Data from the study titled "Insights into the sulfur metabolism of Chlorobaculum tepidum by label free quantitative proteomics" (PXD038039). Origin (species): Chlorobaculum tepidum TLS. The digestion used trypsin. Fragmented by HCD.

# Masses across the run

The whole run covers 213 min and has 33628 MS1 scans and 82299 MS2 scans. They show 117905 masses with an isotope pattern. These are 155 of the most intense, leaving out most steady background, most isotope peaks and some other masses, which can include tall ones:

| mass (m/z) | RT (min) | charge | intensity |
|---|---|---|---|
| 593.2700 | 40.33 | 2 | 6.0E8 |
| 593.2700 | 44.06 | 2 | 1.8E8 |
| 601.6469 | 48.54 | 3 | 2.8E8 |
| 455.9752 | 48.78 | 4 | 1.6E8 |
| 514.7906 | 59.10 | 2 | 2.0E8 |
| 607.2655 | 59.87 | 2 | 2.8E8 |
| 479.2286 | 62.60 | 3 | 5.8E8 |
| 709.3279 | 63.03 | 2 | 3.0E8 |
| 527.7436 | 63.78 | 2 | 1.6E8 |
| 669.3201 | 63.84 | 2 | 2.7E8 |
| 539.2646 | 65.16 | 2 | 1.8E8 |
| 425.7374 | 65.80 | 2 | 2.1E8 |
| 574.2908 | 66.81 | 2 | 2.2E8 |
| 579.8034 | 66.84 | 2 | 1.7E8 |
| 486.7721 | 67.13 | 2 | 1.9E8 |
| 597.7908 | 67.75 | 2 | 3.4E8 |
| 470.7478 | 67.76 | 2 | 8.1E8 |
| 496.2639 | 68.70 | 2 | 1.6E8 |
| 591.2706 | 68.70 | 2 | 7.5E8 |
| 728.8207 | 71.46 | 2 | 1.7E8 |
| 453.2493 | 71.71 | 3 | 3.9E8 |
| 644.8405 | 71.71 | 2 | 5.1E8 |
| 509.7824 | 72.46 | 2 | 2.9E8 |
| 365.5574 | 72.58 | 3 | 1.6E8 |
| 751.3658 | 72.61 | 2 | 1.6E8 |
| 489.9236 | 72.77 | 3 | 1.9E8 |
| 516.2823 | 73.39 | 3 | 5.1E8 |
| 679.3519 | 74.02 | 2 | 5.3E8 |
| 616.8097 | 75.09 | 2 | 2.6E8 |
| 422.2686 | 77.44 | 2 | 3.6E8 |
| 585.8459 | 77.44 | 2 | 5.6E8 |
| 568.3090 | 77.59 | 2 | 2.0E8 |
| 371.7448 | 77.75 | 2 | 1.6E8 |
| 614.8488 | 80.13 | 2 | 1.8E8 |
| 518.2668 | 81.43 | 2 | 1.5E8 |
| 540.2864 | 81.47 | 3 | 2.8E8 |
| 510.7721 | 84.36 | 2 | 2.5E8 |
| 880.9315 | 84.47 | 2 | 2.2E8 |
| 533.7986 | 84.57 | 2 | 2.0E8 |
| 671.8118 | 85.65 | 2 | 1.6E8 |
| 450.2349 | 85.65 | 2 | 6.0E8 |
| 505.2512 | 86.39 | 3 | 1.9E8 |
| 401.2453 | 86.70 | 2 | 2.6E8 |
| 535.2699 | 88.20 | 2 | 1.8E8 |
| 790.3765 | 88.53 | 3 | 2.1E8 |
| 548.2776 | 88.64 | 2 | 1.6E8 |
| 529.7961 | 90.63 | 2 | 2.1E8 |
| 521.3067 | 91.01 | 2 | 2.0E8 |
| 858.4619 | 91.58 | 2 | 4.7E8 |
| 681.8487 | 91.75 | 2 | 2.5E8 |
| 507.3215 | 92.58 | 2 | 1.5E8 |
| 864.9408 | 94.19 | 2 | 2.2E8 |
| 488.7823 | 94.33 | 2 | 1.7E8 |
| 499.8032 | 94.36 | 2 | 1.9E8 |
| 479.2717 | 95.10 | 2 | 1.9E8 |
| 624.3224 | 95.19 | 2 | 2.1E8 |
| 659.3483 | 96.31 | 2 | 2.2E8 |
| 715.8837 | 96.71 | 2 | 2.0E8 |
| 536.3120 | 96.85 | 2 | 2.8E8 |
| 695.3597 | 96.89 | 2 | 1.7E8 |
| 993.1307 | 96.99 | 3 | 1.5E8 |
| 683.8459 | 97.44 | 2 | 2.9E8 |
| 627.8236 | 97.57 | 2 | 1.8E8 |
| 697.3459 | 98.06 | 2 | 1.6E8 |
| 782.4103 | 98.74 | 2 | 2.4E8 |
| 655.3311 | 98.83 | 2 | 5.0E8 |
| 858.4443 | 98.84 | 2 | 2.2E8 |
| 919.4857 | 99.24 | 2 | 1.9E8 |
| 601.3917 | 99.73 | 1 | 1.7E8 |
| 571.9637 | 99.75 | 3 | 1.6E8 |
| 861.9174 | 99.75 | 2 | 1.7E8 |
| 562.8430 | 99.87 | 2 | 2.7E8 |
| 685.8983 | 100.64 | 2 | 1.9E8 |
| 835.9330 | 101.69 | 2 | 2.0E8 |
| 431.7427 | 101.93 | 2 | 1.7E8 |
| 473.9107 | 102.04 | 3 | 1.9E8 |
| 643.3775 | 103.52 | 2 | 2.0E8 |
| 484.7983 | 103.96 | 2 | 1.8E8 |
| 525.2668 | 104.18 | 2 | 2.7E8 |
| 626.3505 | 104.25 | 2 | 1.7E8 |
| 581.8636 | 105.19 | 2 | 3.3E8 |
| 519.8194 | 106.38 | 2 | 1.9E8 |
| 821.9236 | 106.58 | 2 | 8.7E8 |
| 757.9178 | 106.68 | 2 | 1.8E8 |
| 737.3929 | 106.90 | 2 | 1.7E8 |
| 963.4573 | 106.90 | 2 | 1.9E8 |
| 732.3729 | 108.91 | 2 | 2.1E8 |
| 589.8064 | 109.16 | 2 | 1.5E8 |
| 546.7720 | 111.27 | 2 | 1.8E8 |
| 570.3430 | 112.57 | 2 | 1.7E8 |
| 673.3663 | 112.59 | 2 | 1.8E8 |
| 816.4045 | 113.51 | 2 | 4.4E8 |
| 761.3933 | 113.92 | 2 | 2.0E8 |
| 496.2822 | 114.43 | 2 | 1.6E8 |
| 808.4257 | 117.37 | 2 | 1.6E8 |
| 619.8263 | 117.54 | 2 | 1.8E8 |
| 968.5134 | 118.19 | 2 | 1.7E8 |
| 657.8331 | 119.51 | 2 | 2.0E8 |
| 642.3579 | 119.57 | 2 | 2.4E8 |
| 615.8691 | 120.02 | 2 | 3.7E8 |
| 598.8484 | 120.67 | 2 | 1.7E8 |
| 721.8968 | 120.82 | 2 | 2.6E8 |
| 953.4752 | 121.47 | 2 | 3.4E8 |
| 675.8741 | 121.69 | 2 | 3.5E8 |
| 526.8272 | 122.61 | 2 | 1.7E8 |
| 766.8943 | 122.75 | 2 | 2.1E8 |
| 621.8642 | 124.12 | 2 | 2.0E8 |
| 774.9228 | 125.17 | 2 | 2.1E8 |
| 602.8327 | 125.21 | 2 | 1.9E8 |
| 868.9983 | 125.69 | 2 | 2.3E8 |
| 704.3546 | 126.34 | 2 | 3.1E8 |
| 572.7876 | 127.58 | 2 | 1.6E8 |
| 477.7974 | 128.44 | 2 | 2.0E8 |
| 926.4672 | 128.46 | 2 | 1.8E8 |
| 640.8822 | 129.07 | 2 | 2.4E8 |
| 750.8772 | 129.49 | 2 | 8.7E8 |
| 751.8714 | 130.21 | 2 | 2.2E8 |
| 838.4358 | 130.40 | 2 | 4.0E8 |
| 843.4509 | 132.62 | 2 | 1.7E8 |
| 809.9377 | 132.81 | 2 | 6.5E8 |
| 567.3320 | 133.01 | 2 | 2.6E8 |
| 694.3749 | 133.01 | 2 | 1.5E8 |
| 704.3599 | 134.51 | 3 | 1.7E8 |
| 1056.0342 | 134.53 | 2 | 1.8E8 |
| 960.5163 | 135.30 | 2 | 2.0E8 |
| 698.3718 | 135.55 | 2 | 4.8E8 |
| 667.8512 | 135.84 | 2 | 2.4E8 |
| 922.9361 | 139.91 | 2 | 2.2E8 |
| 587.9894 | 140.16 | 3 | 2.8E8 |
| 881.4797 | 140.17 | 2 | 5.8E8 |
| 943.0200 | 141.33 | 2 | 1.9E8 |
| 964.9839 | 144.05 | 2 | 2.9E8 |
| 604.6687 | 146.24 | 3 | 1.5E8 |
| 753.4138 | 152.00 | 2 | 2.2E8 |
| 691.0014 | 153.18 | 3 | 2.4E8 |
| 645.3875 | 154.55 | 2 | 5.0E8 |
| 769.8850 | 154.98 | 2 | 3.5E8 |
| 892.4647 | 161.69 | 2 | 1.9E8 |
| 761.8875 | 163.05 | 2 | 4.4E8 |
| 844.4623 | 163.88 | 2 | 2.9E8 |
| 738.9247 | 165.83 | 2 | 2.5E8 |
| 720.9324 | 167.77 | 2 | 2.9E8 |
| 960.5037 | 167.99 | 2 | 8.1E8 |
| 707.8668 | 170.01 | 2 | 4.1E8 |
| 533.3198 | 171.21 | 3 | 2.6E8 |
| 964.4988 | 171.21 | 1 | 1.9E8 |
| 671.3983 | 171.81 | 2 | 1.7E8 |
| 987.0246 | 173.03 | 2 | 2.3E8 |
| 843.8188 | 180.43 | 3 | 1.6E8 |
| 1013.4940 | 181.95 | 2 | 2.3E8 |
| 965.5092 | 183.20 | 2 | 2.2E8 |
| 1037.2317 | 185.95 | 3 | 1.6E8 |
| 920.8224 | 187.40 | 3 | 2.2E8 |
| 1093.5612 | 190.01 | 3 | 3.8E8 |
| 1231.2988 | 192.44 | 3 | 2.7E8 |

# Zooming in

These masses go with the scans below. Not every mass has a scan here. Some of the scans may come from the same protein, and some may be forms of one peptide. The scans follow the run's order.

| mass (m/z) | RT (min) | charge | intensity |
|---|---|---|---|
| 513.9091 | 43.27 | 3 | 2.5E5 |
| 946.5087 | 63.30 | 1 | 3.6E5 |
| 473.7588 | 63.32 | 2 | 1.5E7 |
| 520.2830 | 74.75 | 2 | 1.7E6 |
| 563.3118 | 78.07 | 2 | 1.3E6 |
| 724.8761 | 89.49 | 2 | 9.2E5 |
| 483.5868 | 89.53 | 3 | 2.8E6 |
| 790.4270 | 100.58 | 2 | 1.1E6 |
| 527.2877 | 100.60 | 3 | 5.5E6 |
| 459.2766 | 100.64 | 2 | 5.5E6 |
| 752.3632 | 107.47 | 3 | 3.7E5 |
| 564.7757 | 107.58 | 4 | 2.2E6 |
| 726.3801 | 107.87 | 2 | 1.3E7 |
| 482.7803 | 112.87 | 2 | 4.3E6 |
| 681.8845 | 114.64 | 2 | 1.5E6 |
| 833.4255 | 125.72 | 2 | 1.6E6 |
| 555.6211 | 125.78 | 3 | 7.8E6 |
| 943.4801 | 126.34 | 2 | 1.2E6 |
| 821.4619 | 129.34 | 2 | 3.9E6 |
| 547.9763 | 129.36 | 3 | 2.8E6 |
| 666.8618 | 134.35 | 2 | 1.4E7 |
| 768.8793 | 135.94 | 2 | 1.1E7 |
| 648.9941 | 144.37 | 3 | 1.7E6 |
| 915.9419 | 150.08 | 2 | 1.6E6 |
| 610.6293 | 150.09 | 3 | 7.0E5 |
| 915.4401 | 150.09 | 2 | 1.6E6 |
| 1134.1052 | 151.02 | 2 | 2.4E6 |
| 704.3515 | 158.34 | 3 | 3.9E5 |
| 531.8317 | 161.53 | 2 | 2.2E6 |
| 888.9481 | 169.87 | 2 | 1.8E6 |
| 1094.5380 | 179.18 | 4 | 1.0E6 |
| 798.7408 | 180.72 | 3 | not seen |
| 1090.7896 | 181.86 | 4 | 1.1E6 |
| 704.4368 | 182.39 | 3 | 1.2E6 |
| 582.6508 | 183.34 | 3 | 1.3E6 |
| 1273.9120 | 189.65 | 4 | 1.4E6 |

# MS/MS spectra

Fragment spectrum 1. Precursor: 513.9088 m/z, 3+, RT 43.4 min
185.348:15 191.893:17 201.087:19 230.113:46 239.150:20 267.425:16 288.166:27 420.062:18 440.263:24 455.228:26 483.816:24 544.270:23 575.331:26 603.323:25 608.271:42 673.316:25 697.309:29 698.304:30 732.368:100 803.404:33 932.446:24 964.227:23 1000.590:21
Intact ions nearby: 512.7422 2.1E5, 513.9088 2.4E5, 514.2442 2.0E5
Leading candidate: VRPSYEAEAENM(+15.99)K 0.99
Source protein: Magnesium chelatase, subunit I, putative (CT0063, Q8KGA5)
Peak annotations: 201.087 -> int(EA) | 239.150 -> b2-NH3+ | 440.263 -> b4+ | 544.270 -> y5-CH4SO+ | 575.331 -> a5+ | 603.323 -> b5+ | 608.271 -> y5+ | 673.316 -> y6-CH4SO+ | 697.309 -> b12++ | 732.368 -> b6+ | 803.404 -> b7+ | 932.446 -> b8+

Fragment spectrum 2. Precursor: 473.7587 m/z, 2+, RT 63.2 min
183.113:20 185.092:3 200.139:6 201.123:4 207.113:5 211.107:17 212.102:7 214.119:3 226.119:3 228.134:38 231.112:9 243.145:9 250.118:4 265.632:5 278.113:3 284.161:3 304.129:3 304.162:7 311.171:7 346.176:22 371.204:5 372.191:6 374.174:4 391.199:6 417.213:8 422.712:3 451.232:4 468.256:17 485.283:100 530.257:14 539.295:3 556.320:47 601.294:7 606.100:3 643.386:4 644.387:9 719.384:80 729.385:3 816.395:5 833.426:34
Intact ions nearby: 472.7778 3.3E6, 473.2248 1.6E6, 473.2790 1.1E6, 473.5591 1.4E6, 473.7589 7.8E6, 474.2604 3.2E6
Leading candidate: LNYAPNVR 0.99
Source protein: Hydrogenase, methyl-violgen-reducing type, delta subunit (mvhD, Q8KD10)
Peak annotations: 200.139 -> a2+ | 211.107 -> b2-NH3+ | 212.102 -> int(PN) | 214.119 -> int(NV) | 228.134 -> b2+ | 243.145 -> y4++ | 250.118 -> int(NY-CO) | 278.113 -> int(NY) | 311.171 -> int(PNV) | 371.204 -> y3-NH3+ | 374.174 -> b3-NH3+ | 391.199 -> b3+ | 417.213 -> y7++ | 468.256 -> y4-NH3+ | 485.283 -> y4+ | 539.295 -> y5-NH3+ | 556.320 -> y5+ | 719.384 -> y6+ | 816.395 -> y7-NH3+ | 833.426 -> y7+

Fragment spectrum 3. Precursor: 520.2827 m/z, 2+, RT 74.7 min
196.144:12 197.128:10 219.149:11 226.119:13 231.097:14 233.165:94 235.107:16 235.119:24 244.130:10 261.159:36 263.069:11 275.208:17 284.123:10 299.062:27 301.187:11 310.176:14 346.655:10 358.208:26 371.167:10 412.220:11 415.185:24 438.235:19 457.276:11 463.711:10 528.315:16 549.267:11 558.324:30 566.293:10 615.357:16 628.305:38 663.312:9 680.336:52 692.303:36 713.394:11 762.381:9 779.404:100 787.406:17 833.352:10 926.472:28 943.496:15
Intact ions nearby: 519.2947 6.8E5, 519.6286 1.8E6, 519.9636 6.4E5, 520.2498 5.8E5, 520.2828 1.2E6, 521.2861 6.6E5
Leading candidate: LFVNQGAYK 0.99
Source protein: Uncharacterized protein (CT1346, Q8KCR7)
Peak annotations: 233.165 -> a2+ | 235.107 -> int(AY) | 261.159 -> b2+ | 310.176 -> y2+ | 371.167 -> int(NQGA) | 438.235 -> y4+ | 549.267 -> y5-NH3+ | 566.293 -> y5+ | 663.312 -> y6-NH3+ | 680.336 -> y6+ | 762.381 -> y7-NH3+ | 779.404 -> y7+ | 926.472 -> y8+

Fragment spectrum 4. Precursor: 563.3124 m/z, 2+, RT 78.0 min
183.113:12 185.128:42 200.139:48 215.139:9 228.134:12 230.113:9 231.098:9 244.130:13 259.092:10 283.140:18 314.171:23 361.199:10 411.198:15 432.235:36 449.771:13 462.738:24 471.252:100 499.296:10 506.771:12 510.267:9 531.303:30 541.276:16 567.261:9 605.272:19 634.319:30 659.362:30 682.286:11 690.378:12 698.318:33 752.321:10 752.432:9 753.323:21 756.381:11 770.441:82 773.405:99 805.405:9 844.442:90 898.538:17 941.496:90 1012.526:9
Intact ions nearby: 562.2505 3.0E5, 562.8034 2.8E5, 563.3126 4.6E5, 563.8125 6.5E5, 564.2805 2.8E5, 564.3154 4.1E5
Leading candidate: IAPANQVAWR 0.99
Source protein: Uncharacterized protein (CT1346, Q8KCR7)
Peak annotations: 185.128 -> b2+ | 200.139 -> int(QV-CO) | 228.134 -> int(QV) | 283.140 -> int(PAN) | 361.199 -> y2+ | 411.198 -> int(PANQ) | 432.235 -> y3+ | 462.738 -> y8-NH3++ | 471.252 -> y8++ | 506.771 -> y9++ | 510.267 -> int(PANQV) | 531.303 -> y4+ | 659.362 -> y5+ | 756.381 -> y6-NH3+ | 773.405 -> y6+ | 844.442 -> y7+ | 941.496 -> y8+ | 1012.526 -> y9+

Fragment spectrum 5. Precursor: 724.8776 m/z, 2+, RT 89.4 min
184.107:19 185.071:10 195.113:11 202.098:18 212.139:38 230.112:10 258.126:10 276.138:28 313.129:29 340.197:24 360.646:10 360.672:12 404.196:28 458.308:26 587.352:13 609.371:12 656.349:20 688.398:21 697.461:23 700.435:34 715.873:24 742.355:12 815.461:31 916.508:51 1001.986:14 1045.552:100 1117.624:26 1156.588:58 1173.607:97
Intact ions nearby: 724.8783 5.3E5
Leading candidate: M(+15.99)KQETDLELLGR 0.99
Source protein: Magnesium chelatase, subunit I, putative (CT0063, Q8KGA5)
Peak annotations: 212.139 -> b2-CH4SO+ | 258.126 -> b2-H2O+ | 276.138 -> b2+ | 340.197 -> b3-CH4SO+ | 404.196 -> b3+ | 458.308 -> y4+ | 587.352 -> y5+ | 700.435 -> y6+ | 715.873 -> precursor-H2O++ | 815.461 -> y7+ | 916.508 -> y8+ | 1045.552 -> y9+ | 1156.588 -> y10-NH3+ | 1173.607 -> y10+

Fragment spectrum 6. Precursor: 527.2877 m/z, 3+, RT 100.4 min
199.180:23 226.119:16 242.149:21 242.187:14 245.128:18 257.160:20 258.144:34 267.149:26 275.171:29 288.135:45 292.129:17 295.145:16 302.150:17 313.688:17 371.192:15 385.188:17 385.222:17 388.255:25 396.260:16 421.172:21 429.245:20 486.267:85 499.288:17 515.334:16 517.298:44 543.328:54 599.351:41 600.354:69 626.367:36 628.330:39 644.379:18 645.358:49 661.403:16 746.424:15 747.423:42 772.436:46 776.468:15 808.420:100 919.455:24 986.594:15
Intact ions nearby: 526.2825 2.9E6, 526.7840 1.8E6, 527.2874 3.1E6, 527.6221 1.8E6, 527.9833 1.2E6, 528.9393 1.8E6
Leading candidate: KLGPFTQYQELQK 0.99
Source protein: Hydrogenase, methyl-violgen-reducing type, delta subunit (mvhD, Q8KD10)
Peak annotations: 242.149 -> int(LQ) | 242.187 -> b2+ | 245.128 -> int(PF) | 257.160 -> y2-H2O+ | 258.144 -> y2-NH3+ | 275.171 -> y2+ | 292.129 -> int(QY) | 302.150 -> int(GPF) | 313.688 -> b6-H2O++ | 371.192 -> int(QEL) | 388.255 -> y3+ | 396.260 -> b4+ | 421.172 -> int(YQE) | 499.288 -> y4-H2O+ | 515.334 -> a5+ | 517.298 -> y4+ | 543.328 -> b5+ | 626.367 -> b6-H2O+ | 628.330 -> y5-NH3+ | 644.379 -> b6+ | 645.358 -> y5+ | 772.436 -> b7+ | 808.420 -> y6+ | 919.455 -> y7-NH3+
Likely also present: GTFFIGPNAK [z=2] - 429.245 -> y4+ | 486.267 -> y5+ | 599.351 -> y6+ | 746.424 -> y7+

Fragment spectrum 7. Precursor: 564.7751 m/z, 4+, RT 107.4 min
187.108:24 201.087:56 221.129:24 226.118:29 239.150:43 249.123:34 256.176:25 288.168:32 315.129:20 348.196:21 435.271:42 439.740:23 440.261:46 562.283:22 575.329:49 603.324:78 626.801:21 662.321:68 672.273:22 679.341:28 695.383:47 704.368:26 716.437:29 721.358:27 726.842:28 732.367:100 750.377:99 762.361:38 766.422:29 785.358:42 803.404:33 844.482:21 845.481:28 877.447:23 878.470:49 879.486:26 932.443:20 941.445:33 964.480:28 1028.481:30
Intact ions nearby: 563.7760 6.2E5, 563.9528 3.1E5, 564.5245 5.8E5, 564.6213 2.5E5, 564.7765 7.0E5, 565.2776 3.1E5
Leading candidate: VRPSYEAEAENMKAEDFIR isolated at M+1 0.99
Source protein: Magnesium chelatase, subunit I, putative (CT0063, Q8KGA5)
Peak annotations: 201.087 -> int(EA) | 239.150 -> b2-NH3+ | 256.176 -> b2+ | 315.129 -> int(AEN) | 435.271 -> y3+ | 439.740 -> y7++ | 440.261 -> b4+ | 562.283 -> y9++ | 575.329 -> a5+ | 603.324 -> b5+ | 626.801 -> y10++ | 662.321 -> y11++ | 679.341 -> y5+ | 704.368 -> a6+ | 726.842 -> y12++ | 732.367 -> b6+ | 750.377 -> y6+ | 762.361 -> y13++ | 803.404 -> b7+ | 878.470 -> y7+ | 932.443 -> b8+

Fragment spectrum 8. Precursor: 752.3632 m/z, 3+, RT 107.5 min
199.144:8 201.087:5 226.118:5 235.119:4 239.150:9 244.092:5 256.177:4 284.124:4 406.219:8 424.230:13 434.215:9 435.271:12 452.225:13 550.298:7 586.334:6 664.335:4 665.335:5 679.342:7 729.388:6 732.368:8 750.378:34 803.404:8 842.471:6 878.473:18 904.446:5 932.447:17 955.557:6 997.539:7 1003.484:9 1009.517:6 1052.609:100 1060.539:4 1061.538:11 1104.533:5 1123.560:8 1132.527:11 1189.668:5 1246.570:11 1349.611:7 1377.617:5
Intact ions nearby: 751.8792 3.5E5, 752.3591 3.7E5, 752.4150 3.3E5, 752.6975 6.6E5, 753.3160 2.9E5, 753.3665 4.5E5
Against scan 1, this peptide measures about 715.36 Da heavier. Shared peaks include scan 1's b6+, b7+ and b8+.
Leading candidate: VRPSYEAEAENMKAEDFIR 0.99
Source protein: Magnesium chelatase, subunit I, putative (CT0063, Q8KGA5)
Peak annotations: 201.087 -> int(EA) | 239.150 -> b2-NH3+ | 244.092 -> int(EN) | 256.177 -> b2+ | 435.271 -> y3+ | 550.298 -> y4+ | 679.342 -> y5+ | 732.368 -> b6+ | 750.378 -> y6+ | 803.404 -> b7+ | 878.473 -> y7+ | 904.446 -> a8+ | 932.447 -> b8+ | 1003.484 -> b9+ | 1009.517 -> y8+ | 1104.533 -> a10+ | 1123.560 -> y9+ | 1132.527 -> b10+ | 1246.570 -> b11+ | 1349.611 -> a12+ | 1377.617 -> b12+

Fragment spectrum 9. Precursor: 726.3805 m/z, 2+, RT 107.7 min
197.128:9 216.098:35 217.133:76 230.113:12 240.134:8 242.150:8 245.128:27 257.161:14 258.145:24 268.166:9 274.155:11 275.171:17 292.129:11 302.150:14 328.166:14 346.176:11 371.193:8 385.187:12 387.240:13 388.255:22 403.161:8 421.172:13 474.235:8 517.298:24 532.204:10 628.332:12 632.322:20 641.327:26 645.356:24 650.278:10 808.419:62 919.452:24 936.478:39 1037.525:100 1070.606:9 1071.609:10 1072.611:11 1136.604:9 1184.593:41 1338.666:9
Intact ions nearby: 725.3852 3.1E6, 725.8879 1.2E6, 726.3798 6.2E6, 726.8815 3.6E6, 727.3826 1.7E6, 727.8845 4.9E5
Compared with scan 6, this peptide measures about 128.09 Da lighter. The peaks in common include that scan's y2+, y3+, y4+, y5+ and y6+. Moved by the same mass: scan 6's b4+ to 268.166 (b3+ here).
Leading candidate: LGPFTQYQELQK 0.99
Source protein: Hydrogenase, methyl-violgen-reducing type, delta subunit (mvhD, Q8KD10)
Peak annotations: 217.133 -> int(PF-CO) | 230.113 -> int(TQ) | 242.150 -> int(LQ) | 245.128 -> int(PF) | 257.161 -> y2-H2O+ | 258.145 -> y2-NH3+ | 268.166 -> b3+ | 275.171 -> y2+ | 292.129 -> int(QY) | 302.150 -> int(GPF) | 328.166 -> int(PFT-H2O) | 346.176 -> int(PFT) | 371.193 -> int(QEL) | 388.255 -> y3+ | 403.161 -> int(YQE-H2O) | 421.172 -> int(YQE) | 474.235 -> int(PFTQ) | 517.298 -> y4+ | 628.332 -> y5-NH3+ | 632.322 -> y10-H2O++ | 641.327 -> y10++ | 645.356 -> y5+ | 808.419 -> y6+ | 919.452 -> y7-NH3+ | 936.478 -> y7+ | 1037.525 -> y8+ | 1184.593 -> y9+ | 1338.666 -> y11+

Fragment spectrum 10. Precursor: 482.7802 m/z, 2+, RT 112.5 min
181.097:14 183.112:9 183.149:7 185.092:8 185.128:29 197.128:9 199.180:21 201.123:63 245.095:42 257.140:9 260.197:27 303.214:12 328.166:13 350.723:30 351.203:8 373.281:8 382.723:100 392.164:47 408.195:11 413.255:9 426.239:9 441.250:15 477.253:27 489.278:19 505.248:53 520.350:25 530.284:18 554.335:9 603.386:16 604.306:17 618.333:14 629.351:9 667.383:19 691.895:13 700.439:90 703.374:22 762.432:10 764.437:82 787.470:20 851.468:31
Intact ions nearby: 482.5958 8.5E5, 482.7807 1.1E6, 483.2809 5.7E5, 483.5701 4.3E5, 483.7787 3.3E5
Leading candidate: ISPM(+15.99)FILK 0.99
Source protein: Hydrogenase, methyl-violgen-reducing type, delta subunit (mvhD, Q8KD10)
Peak annotations: 183.112 -> b2-H2O+ | 201.123 -> b2+ | 260.197 -> y2+ | 350.723 -> y6-CH4SO++ | 373.281 -> y3+ | 382.723 -> y6++ | 392.164 -> int(PM(+15.99)F) | 408.195 -> int(M(+15.99)FI) | 426.239 -> y7++ | 505.248 -> int(PM(+15.99)FI) | 520.350 -> y4+ | 603.386 -> y5-CH4SO+ | 618.333 -> int(PM(+15.99)FIL) | 667.383 -> y5+ | 700.439 -> y6-CH4SO+ | 764.437 -> y6+ | 787.470 -> y7-CH4SO+ | 851.468 -> y7+

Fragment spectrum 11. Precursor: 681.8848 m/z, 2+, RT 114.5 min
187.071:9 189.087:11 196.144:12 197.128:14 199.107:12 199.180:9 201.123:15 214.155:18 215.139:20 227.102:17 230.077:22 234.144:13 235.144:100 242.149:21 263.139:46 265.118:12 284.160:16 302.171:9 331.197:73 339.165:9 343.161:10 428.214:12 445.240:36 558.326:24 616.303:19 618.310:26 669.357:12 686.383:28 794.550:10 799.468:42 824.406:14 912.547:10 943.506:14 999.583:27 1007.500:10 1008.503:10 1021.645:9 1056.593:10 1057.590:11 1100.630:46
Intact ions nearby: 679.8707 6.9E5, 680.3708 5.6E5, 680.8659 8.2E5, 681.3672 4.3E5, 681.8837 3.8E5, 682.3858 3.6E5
Leading candidate: VYTSLIQLNPSK 0.99
Source protein: Uncharacterized protein (CT1346, Q8KCR7)
Peak annotations: 189.087 -> int(TS) | 201.123 -> int(SL) | 214.155 -> int(IQ-CO) | 234.144 -> y2+ | 235.144 -> a2+ | 242.149 -> int(IQ) | 263.139 -> b2+ | 265.118 -> int(YT) | 284.160 -> int(TSL-H2O) | 302.171 -> int(TSL) | 331.197 -> y3+ | 428.214 -> y4-NH3+ | 445.240 -> y4+ | 558.326 -> y5+ | 669.357 -> y6-NH3+ | 686.383 -> y6+ | 799.468 -> y7+ | 912.547 -> y8+ | 999.583 -> y9+ | 1100.630 -> y10+

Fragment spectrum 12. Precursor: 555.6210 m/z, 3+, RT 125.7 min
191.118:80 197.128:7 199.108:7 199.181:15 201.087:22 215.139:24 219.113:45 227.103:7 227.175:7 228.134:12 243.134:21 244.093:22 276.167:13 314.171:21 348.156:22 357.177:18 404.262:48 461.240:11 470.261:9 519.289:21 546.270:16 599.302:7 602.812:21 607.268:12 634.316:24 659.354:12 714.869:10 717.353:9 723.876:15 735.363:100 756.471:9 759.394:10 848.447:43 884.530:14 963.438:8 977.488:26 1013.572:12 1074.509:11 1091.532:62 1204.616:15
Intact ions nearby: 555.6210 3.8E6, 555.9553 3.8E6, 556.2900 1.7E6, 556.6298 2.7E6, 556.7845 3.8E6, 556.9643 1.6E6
Leading candidate: FAELINEITDDTRK 0.99
Source protein: Hydrogenase, methyl-violgen-reducing type, delta subunit (mvhD, Q8KD10)
Peak annotations: 191.118 -> a2+ | 197.128 -> int(IT-H2O) | 199.181 -> int(LI-CO) | 201.087 -> int(AE) | 215.139 -> int(IT) | 219.113 -> b2+ | 227.175 -> int(LI) | 228.134 -> int(IN) | 243.134 -> int(EL) | 244.093 -> int(NE) | 314.171 -> int(AEL) | 348.156 -> b3+ | 357.177 -> int(INE) | 404.262 -> y3+ | 461.240 -> b4+ | 470.261 -> int(ELIN) | 519.289 -> y4+ | 546.270 -> y9++ | 602.812 -> y10++ | 634.316 -> y5+ | 659.354 -> y11++ | 714.869 -> y12-H2O++ | 717.353 -> y6-H2O+ | 723.876 -> y12++ | 735.363 -> y6+ | 759.394 -> y13++ | 848.447 -> y7+ | 977.488 -> y8+ | 1074.509 -> y9-NH3+ | 1091.532 -> y9+ | 1204.616 -> y10+

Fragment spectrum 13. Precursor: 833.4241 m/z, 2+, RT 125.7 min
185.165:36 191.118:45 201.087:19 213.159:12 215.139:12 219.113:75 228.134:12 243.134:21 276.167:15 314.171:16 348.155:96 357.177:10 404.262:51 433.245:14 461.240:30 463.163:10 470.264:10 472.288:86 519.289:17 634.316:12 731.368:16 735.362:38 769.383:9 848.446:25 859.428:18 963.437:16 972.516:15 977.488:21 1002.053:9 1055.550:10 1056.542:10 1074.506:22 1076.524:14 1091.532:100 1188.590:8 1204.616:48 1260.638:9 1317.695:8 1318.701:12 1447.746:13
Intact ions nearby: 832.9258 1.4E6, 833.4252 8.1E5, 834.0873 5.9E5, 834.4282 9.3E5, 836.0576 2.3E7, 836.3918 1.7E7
Leading candidate: FAELINEITDDTRK isolated at M+1 0.90
Source protein: Hydrogenase, methyl-violgen-reducing type, delta subunit (mvhD, Q8KD10)
Peak annotations: 191.118 -> a2+ | 201.087 -> int(AE) | 215.139 -> int(IT) | 219.113 -> b2+ | 228.134 -> int(IN) | 243.134 -> int(EL) | 314.171 -> int(AEL) | 348.155 -> b3+ | 357.177 -> int(INE) | 404.262 -> y3+ | 433.245 -> a4+ | 461.240 -> b4+ | 470.264 -> int(ELIN) | 519.289 -> y4+ | 634.316 -> y5+ | 735.362 -> y6+ | 848.446 -> y7+ | 977.488 -> y8+ | 1074.506 -> y9-NH3+ | 1091.532 -> y9+ | 1204.616 -> y10+ | 1317.695 -> y11+ | 1318.701 -> y11+ 13C

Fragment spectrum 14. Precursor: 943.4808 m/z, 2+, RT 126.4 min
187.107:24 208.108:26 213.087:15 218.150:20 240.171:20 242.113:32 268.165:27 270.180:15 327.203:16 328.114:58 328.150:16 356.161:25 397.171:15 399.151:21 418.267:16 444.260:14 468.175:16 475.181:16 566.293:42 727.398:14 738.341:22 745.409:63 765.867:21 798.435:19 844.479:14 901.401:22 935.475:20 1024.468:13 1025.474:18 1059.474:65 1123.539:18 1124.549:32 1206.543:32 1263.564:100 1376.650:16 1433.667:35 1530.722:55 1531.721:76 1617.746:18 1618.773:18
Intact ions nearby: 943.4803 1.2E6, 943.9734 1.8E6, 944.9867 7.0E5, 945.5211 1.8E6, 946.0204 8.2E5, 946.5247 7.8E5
Leading candidate: QPFPDDASIAVPTESLAK 0.60
Source protein: Uncharacterized protein (CT1346, Q8KCR7), if the peptide is right
Peak annotations: 208.108 -> b2-H2O+ | 218.150 -> y2+ | 268.165 -> int(AVP) | 328.114 -> int(PDD) | 328.150 -> int(PTE) | 356.161 -> b3-NH3+ | 399.151 -> int(PDDA) | 418.267 -> y4+ | 475.181 -> int(FPDD) | 727.398 -> y7-H2O+ | 745.409 -> y7+ | 844.479 -> y8+ | 1024.468 -> b10-H2O+ | 1025.474 -> b10-NH3+ | 1123.539 -> b11-H2O+
Likely also present: VAVSPGIGFGTYGDEYVR [z=2] - 270.180 -> b3+ | 566.293 -> y4+ | 738.341 -> y6+ | 901.401 -> y7+ | 1059.474 -> y9+ | 1206.543 -> y10+ | 1263.564 -> y11+ | 1376.650 -> y12+ | 1433.667 -> y13+ | 1530.722 -> y14+ | 1617.746 -> y15+

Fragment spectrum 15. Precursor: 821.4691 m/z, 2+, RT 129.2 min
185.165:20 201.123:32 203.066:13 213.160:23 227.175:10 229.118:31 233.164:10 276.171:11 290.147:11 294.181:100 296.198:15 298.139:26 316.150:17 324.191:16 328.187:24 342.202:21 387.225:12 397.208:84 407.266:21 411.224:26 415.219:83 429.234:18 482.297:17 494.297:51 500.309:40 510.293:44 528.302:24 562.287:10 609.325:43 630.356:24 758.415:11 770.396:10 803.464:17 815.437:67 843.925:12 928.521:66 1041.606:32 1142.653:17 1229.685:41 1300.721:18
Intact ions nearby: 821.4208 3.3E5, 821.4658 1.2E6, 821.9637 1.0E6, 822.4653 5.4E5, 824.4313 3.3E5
Leading candidate: EVLASTIIGQGAVIDR 0.90
Source protein: Magnesium chelatase, subunit I, putative (CT0063, Q8KGA5)
Peak annotations: 201.123 -> a2+ | 229.118 -> b2+ | 290.147 -> y2+ | 324.191 -> b3-H2O+ | 328.187 -> int(VID) | 342.202 -> b3+ | 630.356 -> y6+ | 758.415 -> y7+ | 815.437 -> y8+ | 928.521 -> y9+ | 1041.606 -> y10+ | 1142.653 -> y11+ | 1229.685 -> y12+ | 1300.721 -> y13+

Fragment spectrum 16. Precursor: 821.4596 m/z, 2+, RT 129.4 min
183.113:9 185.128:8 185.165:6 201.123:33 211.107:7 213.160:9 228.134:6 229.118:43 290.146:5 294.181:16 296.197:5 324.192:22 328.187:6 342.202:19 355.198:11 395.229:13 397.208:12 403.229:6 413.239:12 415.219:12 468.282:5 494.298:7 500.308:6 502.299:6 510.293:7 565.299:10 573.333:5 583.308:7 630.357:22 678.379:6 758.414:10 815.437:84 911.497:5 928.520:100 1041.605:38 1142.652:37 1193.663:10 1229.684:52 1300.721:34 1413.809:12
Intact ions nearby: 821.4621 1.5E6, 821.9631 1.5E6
The same precursor as scan 15 and at about the same time. Recurring here: that scan's y6+, y7+, y8+, y9+, y10+, y11+, y12+ and y13+.
Leading candidate: EVLASTIIGQGAVIDR 0.99
Source protein: Magnesium chelatase, subunit I, putative (CT0063, Q8KGA5)
Peak annotations: 185.128 -> int(LA) | 185.165 -> int(VL-CO) | 201.123 -> a2+ | 211.107 -> b2-H2O+ | 213.160 -> int(VL) | 228.134 -> int(GAV) | 229.118 -> b2+ | 290.146 -> y2+ | 324.192 -> b3-H2O+ | 328.187 -> int(VID) | 342.202 -> b3+ | 395.229 -> b4-H2O+ | 403.229 -> y3+ | 413.239 -> b4+ | 502.299 -> y4+ | 573.333 -> y5+ | 583.308 -> b6-H2O+ | 630.357 -> y6+ | 758.414 -> y7+ | 815.437 -> y8+ | 911.497 -> y9-NH3+ | 928.520 -> y9+ | 1041.605 -> y10+ | 1142.652 -> y11+ | 1229.684 -> y12+ | 1300.721 -> y13+ | 1413.809 -> y14+

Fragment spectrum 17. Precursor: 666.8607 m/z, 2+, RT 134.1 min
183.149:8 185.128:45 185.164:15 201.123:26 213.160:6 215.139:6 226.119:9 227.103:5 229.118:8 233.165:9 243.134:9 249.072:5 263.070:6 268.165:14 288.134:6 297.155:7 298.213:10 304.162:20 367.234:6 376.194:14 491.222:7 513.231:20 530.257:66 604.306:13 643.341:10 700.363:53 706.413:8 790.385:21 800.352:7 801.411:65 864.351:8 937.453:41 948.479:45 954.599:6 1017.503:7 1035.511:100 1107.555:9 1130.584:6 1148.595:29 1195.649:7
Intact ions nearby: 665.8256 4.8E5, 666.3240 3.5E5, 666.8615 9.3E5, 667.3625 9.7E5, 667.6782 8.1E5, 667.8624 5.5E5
Leading candidate: ALLSFTGIPEER 0.99
Source protein: Hydrogenase, methyl-violgen-reducing type, delta subunit (mvhD, Q8KD10)
Peak annotations: 185.128 -> b2+ | 201.123 -> int(LS) | 227.103 -> int(PE) | 268.165 -> int(GIP) | 298.213 -> b3+ | 304.162 -> y2+ | 367.234 -> b4-H2O+ | 513.231 -> y4-NH3+ | 530.257 -> y4+ | 643.341 -> y5+ | 700.363 -> y6+ | 801.411 -> y7+ | 948.479 -> y8+ | 1017.503 -> y9-H2O+ | 1035.511 -> y9+ | 1130.584 -> y10-H2O+ | 1148.595 -> y10+

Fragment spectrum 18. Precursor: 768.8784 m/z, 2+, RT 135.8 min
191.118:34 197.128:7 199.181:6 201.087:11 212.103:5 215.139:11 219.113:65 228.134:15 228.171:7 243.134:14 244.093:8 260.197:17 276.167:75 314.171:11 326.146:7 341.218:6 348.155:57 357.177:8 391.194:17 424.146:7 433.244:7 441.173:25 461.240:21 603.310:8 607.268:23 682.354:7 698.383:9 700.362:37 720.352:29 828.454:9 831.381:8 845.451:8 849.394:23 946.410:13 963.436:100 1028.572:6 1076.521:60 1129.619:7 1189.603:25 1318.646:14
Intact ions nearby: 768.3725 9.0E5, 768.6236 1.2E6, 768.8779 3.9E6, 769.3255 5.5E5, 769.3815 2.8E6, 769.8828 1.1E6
Relative to scan 12, this peptide measures about 128.10 Da lighter. Recurring here: scan 12's b2+, b3+ and b4+. Moved by the same mass: scan 12's y3+ to 276.167 (y2+ here), y4+ to 391.194 (y3+ here), y6+ to 607.268 (y5+ here), y7+ to 720.352 (y6+ here), y8+ to 849.394 (y7+ here).
Leading candidate: FAELINEITDDTR 0.99
Source protein: Hydrogenase, methyl-violgen-reducing type, delta subunit (mvhD, Q8KD10)
Peak annotations: 191.118 -> a2+ | 197.128 -> int(IT-H2O) | 201.087 -> int(AE) | 215.139 -> int(IT) | 219.113 -> b2+ | 228.134 -> int(IN) | 243.134 -> int(EL) | 244.093 -> int(NE) | 276.167 -> y2+ | 314.171 -> int(AEL) | 341.218 -> int(LIN) | 348.155 -> b3+ | 357.177 -> int(INE) | 391.194 -> y3+ | 433.244 -> a4+ | 461.240 -> b4+ | 607.268 -> y5+ | 720.352 -> y6+ | 831.381 -> y7-H2O+ | 849.394 -> y7+ | 946.410 -> y8-NH3+ | 963.436 -> y8+ | 1076.521 -> y9+ | 1189.603 -> y10+ | 1318.646 -> y11+
Likely also present: VKGEIGNFM(+15.99)AWYDYNHTTVKPGGNDIK [z=4] - 228.171 -> b2+ | 260.197 -> y2+ | 603.310 -> y6+ | 698.383 -> b7+ | 700.362 -> y7+ | 828.454 -> y8+ | 845.451 -> b8+ | 1028.572 -> y10+ | 1129.619 -> y11+

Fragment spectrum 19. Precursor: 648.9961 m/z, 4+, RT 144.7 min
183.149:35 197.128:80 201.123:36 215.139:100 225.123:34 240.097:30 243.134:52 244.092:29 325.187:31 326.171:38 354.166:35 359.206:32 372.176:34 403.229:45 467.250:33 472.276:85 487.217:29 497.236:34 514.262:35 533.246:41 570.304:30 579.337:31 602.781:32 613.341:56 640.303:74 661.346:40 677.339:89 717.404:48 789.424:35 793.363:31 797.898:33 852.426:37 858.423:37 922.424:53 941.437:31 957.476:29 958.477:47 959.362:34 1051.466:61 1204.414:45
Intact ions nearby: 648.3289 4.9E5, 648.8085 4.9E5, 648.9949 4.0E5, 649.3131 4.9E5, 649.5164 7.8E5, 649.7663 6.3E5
Leading candidate: none found

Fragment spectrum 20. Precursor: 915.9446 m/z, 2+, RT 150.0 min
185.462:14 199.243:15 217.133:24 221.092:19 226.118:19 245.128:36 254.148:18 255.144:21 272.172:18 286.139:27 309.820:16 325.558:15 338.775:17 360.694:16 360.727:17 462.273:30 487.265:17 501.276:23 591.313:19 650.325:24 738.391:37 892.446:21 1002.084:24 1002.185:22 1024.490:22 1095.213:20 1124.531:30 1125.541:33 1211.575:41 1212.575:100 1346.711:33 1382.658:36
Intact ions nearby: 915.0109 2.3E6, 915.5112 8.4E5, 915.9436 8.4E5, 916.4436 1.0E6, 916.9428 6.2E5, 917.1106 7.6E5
Leading candidate: YGLDGLSTMIEYGASPR isolated at M+1 0.90
Source protein: Magnesium chelatase, subunit I, putative (CT0063, Q8KGA5)
Peak annotations: 221.092 -> b2+ | 255.144 -> y2-NH3+ | 272.172 -> y2+ | 286.139 -> int(GLD) | 487.265 -> y5+ | 650.325 -> y6+ | 892.446 -> y8+ | 1124.531 -> y10+ | 1125.541 -> y10+ 13C | 1211.575 -> y11+ | 1212.575 -> y11+ 13C

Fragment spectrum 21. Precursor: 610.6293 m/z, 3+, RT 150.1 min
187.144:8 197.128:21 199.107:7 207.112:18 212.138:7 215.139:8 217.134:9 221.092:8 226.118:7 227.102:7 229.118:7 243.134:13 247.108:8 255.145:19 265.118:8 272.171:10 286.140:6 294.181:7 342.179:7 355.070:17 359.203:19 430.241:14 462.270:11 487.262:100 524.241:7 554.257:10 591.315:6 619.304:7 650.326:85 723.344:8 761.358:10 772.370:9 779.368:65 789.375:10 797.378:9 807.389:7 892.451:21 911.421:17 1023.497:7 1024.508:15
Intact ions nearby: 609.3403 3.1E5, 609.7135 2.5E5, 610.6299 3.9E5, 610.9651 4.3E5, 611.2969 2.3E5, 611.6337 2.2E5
Leading candidate: YGLDGLSTMIEYGASPR 0.99
Source protein: Magnesium chelatase, subunit I, putative (CT0063, Q8KGA5)
Peak annotations: 207.112 -> y4-NH3++ | 215.139 -> int(IE-CO) | 221.092 -> b2+ | 229.118 -> int(LD) | 243.134 -> int(IE) | 255.145 -> y2-NH3+ | 272.171 -> y2+ | 286.140 -> int(GLD) | 342.179 -> y3-NH3+ | 359.203 -> y3+ | 430.241 -> y4+ | 487.262 -> y5+ | 554.257 -> y10-NH3++ | 591.315 -> a6+ | 619.304 -> b6+ | 650.326 -> y6+ | 761.358 -> y7-H2O+ | 779.368 -> y7+ | 789.375 -> b8-H2O+ | 807.389 -> b8+ | 892.451 -> y8+ | 1023.497 -> y9+

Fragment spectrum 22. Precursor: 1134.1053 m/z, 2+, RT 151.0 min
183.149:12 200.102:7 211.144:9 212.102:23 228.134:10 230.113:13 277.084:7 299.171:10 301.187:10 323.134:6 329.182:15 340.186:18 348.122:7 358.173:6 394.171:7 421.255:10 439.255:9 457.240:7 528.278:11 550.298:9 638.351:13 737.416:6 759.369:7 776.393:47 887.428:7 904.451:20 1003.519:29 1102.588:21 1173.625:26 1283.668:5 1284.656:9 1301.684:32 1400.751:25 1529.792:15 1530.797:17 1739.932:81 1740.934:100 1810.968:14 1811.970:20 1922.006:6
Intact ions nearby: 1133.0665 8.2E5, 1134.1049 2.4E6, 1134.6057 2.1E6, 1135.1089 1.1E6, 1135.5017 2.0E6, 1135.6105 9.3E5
Leading candidate: ASAVQAPIEVQAVVQPEEVFR 0.99
Source protein: Magnesium chelatase, subunit I, putative (CT0063, Q8KGA5)
Peak annotations: 183.149 -> int(PI-CO) | 200.102 -> int(QA) | 211.144 -> int(PI) | 212.102 -> b3-H2O+ | 228.134 -> int(VQ) | 230.113 -> b3+ | 299.171 -> int(AVQ) | 301.187 -> a4+ | 329.182 -> b4+ | 340.186 -> int(PIE) | 421.255 -> y3+ | 439.255 -> int(PIEV) | 457.240 -> b5+ | 528.278 -> b6+ | 550.298 -> y4+ | 638.351 -> int(PIEVQA) | 759.369 -> y6-NH3+ | 776.393 -> y6+ | 887.428 -> y7-NH3+ | 904.451 -> y7+ | 1003.519 -> y8+ | 1102.588 -> y9+ | 1173.625 -> y10+ | 1283.668 -> y11-H2O+ | 1284.656 -> y11-NH3+ | 1301.684 -> y11+ | 1400.751 -> y12+ | 1529.792 -> y13+ | 1530.797 -> y13+ 13C | 1739.932 -> y15+ | 1740.934 -> y15+ 13C | 1810.968 -> y16+ | 1811.970 -> y16+ 13C | 1922.006 -> y17-NH3+

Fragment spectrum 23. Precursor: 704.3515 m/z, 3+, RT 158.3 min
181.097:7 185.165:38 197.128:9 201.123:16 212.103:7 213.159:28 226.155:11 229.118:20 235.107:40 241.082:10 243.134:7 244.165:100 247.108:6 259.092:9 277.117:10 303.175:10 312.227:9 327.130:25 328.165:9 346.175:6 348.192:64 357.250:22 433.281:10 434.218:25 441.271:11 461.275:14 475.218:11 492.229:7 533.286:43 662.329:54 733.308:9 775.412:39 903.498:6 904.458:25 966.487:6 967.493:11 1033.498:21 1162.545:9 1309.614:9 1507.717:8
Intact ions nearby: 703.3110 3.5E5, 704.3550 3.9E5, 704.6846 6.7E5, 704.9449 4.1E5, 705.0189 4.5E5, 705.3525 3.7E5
Leading candidate: VIVEYPTFEEELEVMQR 0.99
Source protein: Magnesium chelatase, subunit I, putative (CT0063, Q8KGA5)
Peak annotations: 185.165 -> a2+ | 201.123 -> int(VE-CO) | 213.159 -> b2+ | 229.118 -> int(VE) | 241.082 -> int(EE-H2O) | 243.134 -> int(EL) | 259.092 -> int(EE) | 277.117 -> int(FE) | 303.175 -> y2+ | 312.227 -> b3+ | 328.165 -> int(PTF-H2O) | 346.175 -> int(PTF) | 434.218 -> y3+ | 441.271 -> b4+ | 475.218 -> int(PTFE) | 533.286 -> y4+ | 662.329 -> y5+ | 733.308 -> int(PTFEEE) | 775.412 -> y6+ | 904.458 -> y7+ | 1033.498 -> y8+ | 1162.545 -> y9+ | 1309.614 -> y10+ | 1507.717 -> y12+

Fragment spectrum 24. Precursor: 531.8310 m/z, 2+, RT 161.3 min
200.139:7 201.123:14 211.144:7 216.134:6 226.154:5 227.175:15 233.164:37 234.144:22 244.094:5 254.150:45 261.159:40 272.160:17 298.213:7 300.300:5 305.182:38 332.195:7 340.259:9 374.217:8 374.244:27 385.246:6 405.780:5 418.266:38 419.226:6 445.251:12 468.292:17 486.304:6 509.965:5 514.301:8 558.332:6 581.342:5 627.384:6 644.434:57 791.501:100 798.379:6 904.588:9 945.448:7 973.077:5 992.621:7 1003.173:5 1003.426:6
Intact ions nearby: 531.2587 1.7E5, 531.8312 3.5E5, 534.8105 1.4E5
Leading candidate: ASIFLLLASK 0.99
Source protein: Magnesium chelatase, subunit I, putative (CT0063, Q8KGA5)
Peak annotations: 201.123 -> int(SI) | 216.134 -> y2-H2O+ | 227.175 -> int(LL) | 233.164 -> int(IF-CO) | 234.144 -> y2+ | 254.150 -> b3-H2O+ | 261.159 -> int(IF) | 272.160 -> b3+ | 298.213 -> int(LLA) | 305.182 -> y3+ | 340.259 -> int(LLL) | 374.244 -> int(IFL) | 385.246 -> int(LLAS) | 418.266 -> y4+ | 419.226 -> b4+ | 514.301 -> b5-H2O+ | 627.384 -> b6-H2O+ | 644.434 -> y6+ | 791.501 -> y7+ | 904.588 -> y8+

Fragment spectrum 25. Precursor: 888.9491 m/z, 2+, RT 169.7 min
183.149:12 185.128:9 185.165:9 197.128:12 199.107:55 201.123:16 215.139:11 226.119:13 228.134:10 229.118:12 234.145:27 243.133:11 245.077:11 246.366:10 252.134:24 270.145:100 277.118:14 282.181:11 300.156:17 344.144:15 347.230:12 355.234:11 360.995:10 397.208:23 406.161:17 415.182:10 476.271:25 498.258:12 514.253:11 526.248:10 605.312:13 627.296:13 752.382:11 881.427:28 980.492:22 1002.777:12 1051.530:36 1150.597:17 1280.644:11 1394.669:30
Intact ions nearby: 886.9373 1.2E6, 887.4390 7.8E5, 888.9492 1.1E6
Leading candidate: TPAIDEVAVEFEELSK 0.99
Source protein: Uncharacterized protein (CT1346, Q8KCR7)
Peak annotations: 185.128 -> int(AI) | 199.107 -> b2+ | 201.123 -> int(LS) | 215.139 -> int(EL-CO) | 229.118 -> int(ID) | 234.145 -> y2+ | 243.133 -> int(EL) | 245.077 -> int(DE) | 252.134 -> b3-H2O+ | 270.145 -> b3+ | 277.118 -> int(EF) | 282.181 -> int(PAI) | 300.156 -> int(AID) | 344.144 -> int(DEV) | 347.230 -> y3+ | 397.208 -> int(PAID) | 406.161 -> int(EFE) | 415.182 -> int(DEVA) | 476.271 -> y4+ | 498.258 -> b5+ | 526.248 -> int(PAIDE) | 605.312 -> y5+ | 627.296 -> b6+ | 752.382 -> y6+ | 881.427 -> y7+ | 980.492 -> y8+ | 1051.530 -> y9+ | 1150.597 -> y10+ | 1394.669 -> y12+

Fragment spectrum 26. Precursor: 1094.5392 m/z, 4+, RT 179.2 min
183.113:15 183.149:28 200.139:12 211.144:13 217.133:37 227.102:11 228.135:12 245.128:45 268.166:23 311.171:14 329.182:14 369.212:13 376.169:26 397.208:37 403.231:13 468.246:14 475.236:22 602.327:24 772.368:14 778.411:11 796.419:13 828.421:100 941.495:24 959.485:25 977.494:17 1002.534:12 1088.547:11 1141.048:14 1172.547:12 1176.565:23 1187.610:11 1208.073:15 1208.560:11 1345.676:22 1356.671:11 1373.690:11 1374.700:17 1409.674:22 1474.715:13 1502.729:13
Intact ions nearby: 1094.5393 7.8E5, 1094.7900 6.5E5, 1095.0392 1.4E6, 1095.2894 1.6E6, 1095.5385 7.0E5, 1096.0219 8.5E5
Leading candidate: QVTIGDVTYPLGEPFMVLATQNPVEHEGTYM(+15.99)LPEAQLDR 0.90
Source protein: Magnesium chelatase, subunit I, putative (CT0063, Q8KGA5)
Peak annotations: 183.149 -> int(PL-CO) | 200.139 -> a2+ | 211.144 -> int(PL) | 217.133 -> int(PF-CO) | 227.102 -> int(EP) | 228.135 -> b2+ | 245.128 -> int(PF) | 268.166 -> int(PLG) | 311.171 -> b3-H2O+ | 329.182 -> b3+ | 376.169 -> int(PFM) | 397.208 -> int(PLGE) | 403.231 -> y3+ | 475.236 -> int(PFMV) | 602.327 -> y5+ | 796.419 -> b8-H2O+ | 828.421 -> y7+ | 959.485 -> b9-H2O+ | 977.494 -> b9+ | 1088.547 -> y9+ | 1172.547 -> y20++ | 1187.610 -> y10-CH4SO+ | 1208.073 -> y21++ | 1345.676 -> y12-CH4SO+ | 1356.671 -> b13-NH3+ | 1373.690 -> b13+ | 1374.700 -> b13+ 13C | 1409.674 -> y12+ | 1474.715 -> b27-H2O++

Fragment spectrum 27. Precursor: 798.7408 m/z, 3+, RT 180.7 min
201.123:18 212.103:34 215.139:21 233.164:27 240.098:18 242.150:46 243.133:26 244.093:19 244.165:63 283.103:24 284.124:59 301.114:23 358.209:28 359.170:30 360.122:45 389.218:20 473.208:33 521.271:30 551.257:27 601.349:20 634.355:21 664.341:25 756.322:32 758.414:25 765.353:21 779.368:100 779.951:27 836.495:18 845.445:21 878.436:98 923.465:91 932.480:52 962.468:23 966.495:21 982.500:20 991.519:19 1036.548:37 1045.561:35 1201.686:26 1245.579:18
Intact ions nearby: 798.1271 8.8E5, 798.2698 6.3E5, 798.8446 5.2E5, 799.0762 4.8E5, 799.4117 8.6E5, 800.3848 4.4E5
Leading candidate: IQFTPDM(+15.99)LPADLIGTMIYNPK 0.99
Source protein: Magnesium chelatase, subunit I, putative (CT0063, Q8KGA5)
Peak annotations: 242.150 -> b2+ | 244.165 -> y2+ | 284.124 -> int(PAD) | 358.209 -> y3+ | 360.122 -> int(PDM(+15.99)) | 389.218 -> b3+ | 473.208 -> int(PDM(+15.99)L) | 521.271 -> y4+ | 634.355 -> y5+ | 923.465 -> y8+ | 962.468 -> b8+ | 1036.548 -> y9+ | 1245.579 -> b11+

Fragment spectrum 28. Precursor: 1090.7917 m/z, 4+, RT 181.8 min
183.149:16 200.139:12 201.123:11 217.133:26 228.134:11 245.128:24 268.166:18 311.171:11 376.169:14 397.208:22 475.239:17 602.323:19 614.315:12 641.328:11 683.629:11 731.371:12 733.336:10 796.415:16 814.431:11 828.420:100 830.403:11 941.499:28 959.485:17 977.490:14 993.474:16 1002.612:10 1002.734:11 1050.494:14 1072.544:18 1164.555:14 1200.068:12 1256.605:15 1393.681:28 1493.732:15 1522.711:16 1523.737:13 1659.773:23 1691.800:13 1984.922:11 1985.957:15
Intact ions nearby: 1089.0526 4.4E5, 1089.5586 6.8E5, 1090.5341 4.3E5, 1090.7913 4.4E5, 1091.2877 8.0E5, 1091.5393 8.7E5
Leading candidate: QVTIGDVTYPLGEPFMVLATQNPVEHEGTYMLPEAQLDR isolated at M+1 0.90
Source protein: Magnesium chelatase, subunit I, putative (CT0063, Q8KGA5)
Peak annotations: 200.139 -> a2+ | 201.123 -> int(VT) | 217.133 -> int(PF-CO) | 228.134 -> b2+ | 245.128 -> int(PF) | 268.166 -> int(PLG) | 311.171 -> b3-H2O+ | 376.169 -> int(PFM) | 397.208 -> int(PLGE) | 475.239 -> int(PFMV) | 602.323 -> y5+ | 614.315 -> b6+ | 641.328 -> int(PLGEPF) | 731.371 -> y6+ | 796.415 -> b8-H2O+ | 814.431 -> b8+ | 828.420 -> y7+ | 830.403 -> y14++ | 941.499 -> y8+ | 959.485 -> b9-H2O+ | 977.490 -> b9+ | 1072.544 -> y9+ | 1164.555 -> y20++ | 1200.068 -> y21++ | 1256.605 -> y22++ | 1393.681 -> y12+ | 1493.732 -> y26++ | 1522.711 -> y13+ | 1659.773 -> y14+ | 1691.800 -> y30++ | 1984.922 -> y17+

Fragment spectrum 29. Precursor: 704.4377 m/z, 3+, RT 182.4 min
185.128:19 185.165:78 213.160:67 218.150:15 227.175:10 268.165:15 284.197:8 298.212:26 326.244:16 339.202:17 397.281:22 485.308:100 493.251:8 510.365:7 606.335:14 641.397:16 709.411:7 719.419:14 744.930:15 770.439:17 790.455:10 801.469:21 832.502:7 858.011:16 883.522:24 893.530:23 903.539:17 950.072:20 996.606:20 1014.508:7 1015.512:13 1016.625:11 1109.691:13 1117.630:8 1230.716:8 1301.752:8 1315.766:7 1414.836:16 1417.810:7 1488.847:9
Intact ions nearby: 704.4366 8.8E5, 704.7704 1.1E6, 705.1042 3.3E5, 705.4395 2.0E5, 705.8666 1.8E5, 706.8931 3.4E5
Leading candidate: VIIALLANGHLLLEGVPGLAK 0.99
Source protein: Magnesium chelatase, subunit I, putative (CT0063, Q8KGA5)
Peak annotations: 185.128 -> int(IA) | 185.165 -> a2+ | 213.160 -> b2+ | 218.150 -> y2+ | 227.175 -> int(II) | 268.165 -> int(PGL) | 298.212 -> int(IIA) | 326.244 -> b3+ | 339.202 -> int(PGLA) | 397.281 -> b4+ | 485.308 -> y5+ | 510.365 -> b5+ | 641.397 -> y7+ | 709.411 -> y14++ | 744.930 -> y15++ | 770.439 -> y8+ | 801.469 -> y16++ | 858.011 -> y17++ | 883.522 -> y9+ | 893.530 -> y18++ | 950.072 -> y19++ | 996.606 -> y10+ | 1109.691 -> y11+ | 1417.810 -> y14+ | 1488.847 -> y15+

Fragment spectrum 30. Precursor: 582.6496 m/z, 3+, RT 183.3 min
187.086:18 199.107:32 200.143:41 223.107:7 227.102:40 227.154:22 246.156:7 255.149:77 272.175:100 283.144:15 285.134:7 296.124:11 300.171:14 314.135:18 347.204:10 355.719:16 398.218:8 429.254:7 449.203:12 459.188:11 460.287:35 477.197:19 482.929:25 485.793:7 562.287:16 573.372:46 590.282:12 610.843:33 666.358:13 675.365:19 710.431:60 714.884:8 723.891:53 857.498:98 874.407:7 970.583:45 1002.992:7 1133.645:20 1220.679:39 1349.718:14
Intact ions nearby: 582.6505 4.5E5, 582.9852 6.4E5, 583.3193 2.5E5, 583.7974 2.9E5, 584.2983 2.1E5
Leading candidate: WLPESYIFHLLTAR 0.99
Source protein: Uncharacterized protein (CT1346, Q8KCR7)
Peak annotations: 199.107 -> int(PE-CO) | 227.102 -> int(PE) | 246.156 -> y2+ | 272.175 -> a2+ | 285.134 -> int(FH) | 296.124 -> int(PES-H2O) | 300.171 -> b2+ | 314.135 -> int(PES) | 347.204 -> y3+ | 355.719 -> y6++ | 398.218 -> int(IFH) | 429.254 -> y7++ | 460.287 -> y4+ | 477.197 -> int(PESY) | 482.929 -> y12+++ | 485.793 -> y8++ | 573.372 -> y5+ | 590.282 -> int(PESYI) | 610.843 -> y10++ | 666.358 -> y11-H2O++ | 675.365 -> y11++ | 710.431 -> y6+ | 714.884 -> y12-H2O++ | 723.891 -> y12++ | 857.498 -> y7+ | 970.583 -> y8+ | 1133.645 -> y9+ | 1220.679 -> y10+ | 1349.718 -> y11+

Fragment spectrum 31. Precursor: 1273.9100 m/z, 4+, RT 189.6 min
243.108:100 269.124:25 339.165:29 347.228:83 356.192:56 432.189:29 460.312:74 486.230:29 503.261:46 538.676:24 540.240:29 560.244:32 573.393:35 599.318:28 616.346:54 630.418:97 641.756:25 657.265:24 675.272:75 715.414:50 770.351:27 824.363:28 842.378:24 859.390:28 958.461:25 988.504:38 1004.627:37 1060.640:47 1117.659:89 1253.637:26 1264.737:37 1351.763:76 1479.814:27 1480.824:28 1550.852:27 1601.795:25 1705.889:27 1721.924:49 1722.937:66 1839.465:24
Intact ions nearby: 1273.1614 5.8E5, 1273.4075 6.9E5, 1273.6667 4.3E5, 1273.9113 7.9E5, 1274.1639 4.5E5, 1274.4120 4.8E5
Leading candidate: no confident match

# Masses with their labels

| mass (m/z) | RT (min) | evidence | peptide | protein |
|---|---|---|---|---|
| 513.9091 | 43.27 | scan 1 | VRPSYEAEAENM(+15.99)K | Magnesium chelatase, subunit I, putative (Q8KGA5) |
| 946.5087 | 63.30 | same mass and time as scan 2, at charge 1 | LNYAPNVR | mvhD |
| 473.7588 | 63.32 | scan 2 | LNYAPNVR | mvhD |
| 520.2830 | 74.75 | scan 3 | LFVNQGAYK | Uncharacterized protein (Q8KCR7) |
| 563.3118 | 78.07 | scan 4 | IAPANQVAWR | Uncharacterized protein (Q8KCR7) |
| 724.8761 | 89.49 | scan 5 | M(+15.99)KQETDLELLGR | Magnesium chelatase, subunit I, putative (Q8KGA5) |
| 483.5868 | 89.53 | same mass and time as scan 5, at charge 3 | M(+15.99)KQETDLELLGR | Magnesium chelatase, subunit I, putative (Q8KGA5) |
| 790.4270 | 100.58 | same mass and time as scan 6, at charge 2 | KLGPFTQYQELQK | mvhD |
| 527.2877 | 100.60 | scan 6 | KLGPFTQYQELQK | mvhD |
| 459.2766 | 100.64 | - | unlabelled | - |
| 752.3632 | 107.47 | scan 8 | VRPSYEAEAENMKAEDFIR | Magnesium chelatase, subunit I, putative (Q8KGA5) |
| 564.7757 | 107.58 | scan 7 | VRPSYEAEAENMKAEDFIR isolated at M+1 | Magnesium chelatase, subunit I, putative (Q8KGA5) |
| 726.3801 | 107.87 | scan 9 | LGPFTQYQELQK | mvhD |
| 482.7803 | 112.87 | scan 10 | ISPM(+15.99)FILK | mvhD |
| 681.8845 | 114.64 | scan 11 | VYTSLIQLNPSK | Uncharacterized protein (Q8KCR7) |
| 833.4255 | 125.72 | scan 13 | FAELINEITDDTRK isolated at M+1 | mvhD |
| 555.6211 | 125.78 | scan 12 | FAELINEITDDTRK | mvhD |
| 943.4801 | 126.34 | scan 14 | QPFPDDASIAVPTESLAK (uncertain) | Uncharacterized protein (Q8KCR7), if the peptide is right |
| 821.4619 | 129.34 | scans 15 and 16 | EVLASTIIGQGAVIDR | Magnesium chelatase, subunit I, putative (Q8KGA5) |
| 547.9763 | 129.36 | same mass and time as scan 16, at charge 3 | EVLASTIIGQGAVIDR | Magnesium chelatase, subunit I, putative (Q8KGA5) |
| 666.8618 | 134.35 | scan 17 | ALLSFTGIPEER | mvhD |
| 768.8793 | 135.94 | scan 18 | FAELINEITDDTR | mvhD |
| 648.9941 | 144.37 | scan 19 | unlabelled | - |
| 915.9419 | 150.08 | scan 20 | YGLDGLSTMIEYGASPR isolated at M+1 | Magnesium chelatase, subunit I, putative (Q8KGA5) |
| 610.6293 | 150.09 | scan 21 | YGLDGLSTMIEYGASPR | Magnesium chelatase, subunit I, putative (Q8KGA5) |
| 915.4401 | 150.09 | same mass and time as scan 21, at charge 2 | YGLDGLSTMIEYGASPR | Magnesium chelatase, subunit I, putative (Q8KGA5) |
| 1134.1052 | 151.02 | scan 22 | ASAVQAPIEVQAVVQPEEVFR | Magnesium chelatase, subunit I, putative (Q8KGA5) |
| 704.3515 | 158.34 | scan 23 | VIVEYPTFEEELEVMQR | Magnesium chelatase, subunit I, putative (Q8KGA5) |
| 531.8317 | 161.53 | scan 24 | ASIFLLLASK | Magnesium chelatase, subunit I, putative (Q8KGA5) |
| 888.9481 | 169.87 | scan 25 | TPAIDEVAVEFEELSK | Uncharacterized protein (Q8KCR7) |
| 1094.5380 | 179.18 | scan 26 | QVTIGDVTYPLGEPFMVLATQNPVEHEGTYM(+15.99)LPEAQLDR | Magnesium chelatase, subunit I, putative (Q8KGA5) |
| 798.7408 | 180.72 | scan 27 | IQFTPDM(+15.99)LPADLIGTMIYNPK | Magnesium chelatase, subunit I, putative (Q8KGA5) |
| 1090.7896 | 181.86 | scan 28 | QVTIGDVTYPLGEPFMVLATQNPVEHEGTYMLPEAQLDR isolated at M+1 | Magnesium chelatase, subunit I, putative (Q8KGA5) |
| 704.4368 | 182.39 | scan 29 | VIIALLANGHLLLEGVPGLAK | Magnesium chelatase, subunit I, putative (Q8KGA5) |
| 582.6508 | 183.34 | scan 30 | WLPESYIFHLLTAR | Uncharacterized protein (Q8KCR7) |
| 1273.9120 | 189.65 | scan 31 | unlabelled | - |

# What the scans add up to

- Scans 1, 5, 7, 8, 15, 16, 20, 21, 22, 23, 24, 26, 27, 28 and 29: 11 peptides of Magnesium chelatase, subunit I, putative (CT0063, Q8KGA5). These scans cover residues 1-12, 26-62, 80-100, 140-178, 183-220, 251-277 and 305-323 of its 332 residues.
- Scans 2, 6, 9, 10, 12, 13, 17 and 18: 7 peptides of Hydrogenase, methyl-violgen-reducing type, delta subunit (mvhD, Q8KD10). These scans cover residues 30-37, 47-54, 91-102 and 116-141 of its 149 residues.
- Scans 3, 4, 11, 25 and 30: 5 peptides of Uncharacterized protein (CT1346, Q8KCR7). These scans cover residues 34-47, 68-77, 95-110, 152-160 and 165-176 of its 191 residues. Scan 14 may belong here too.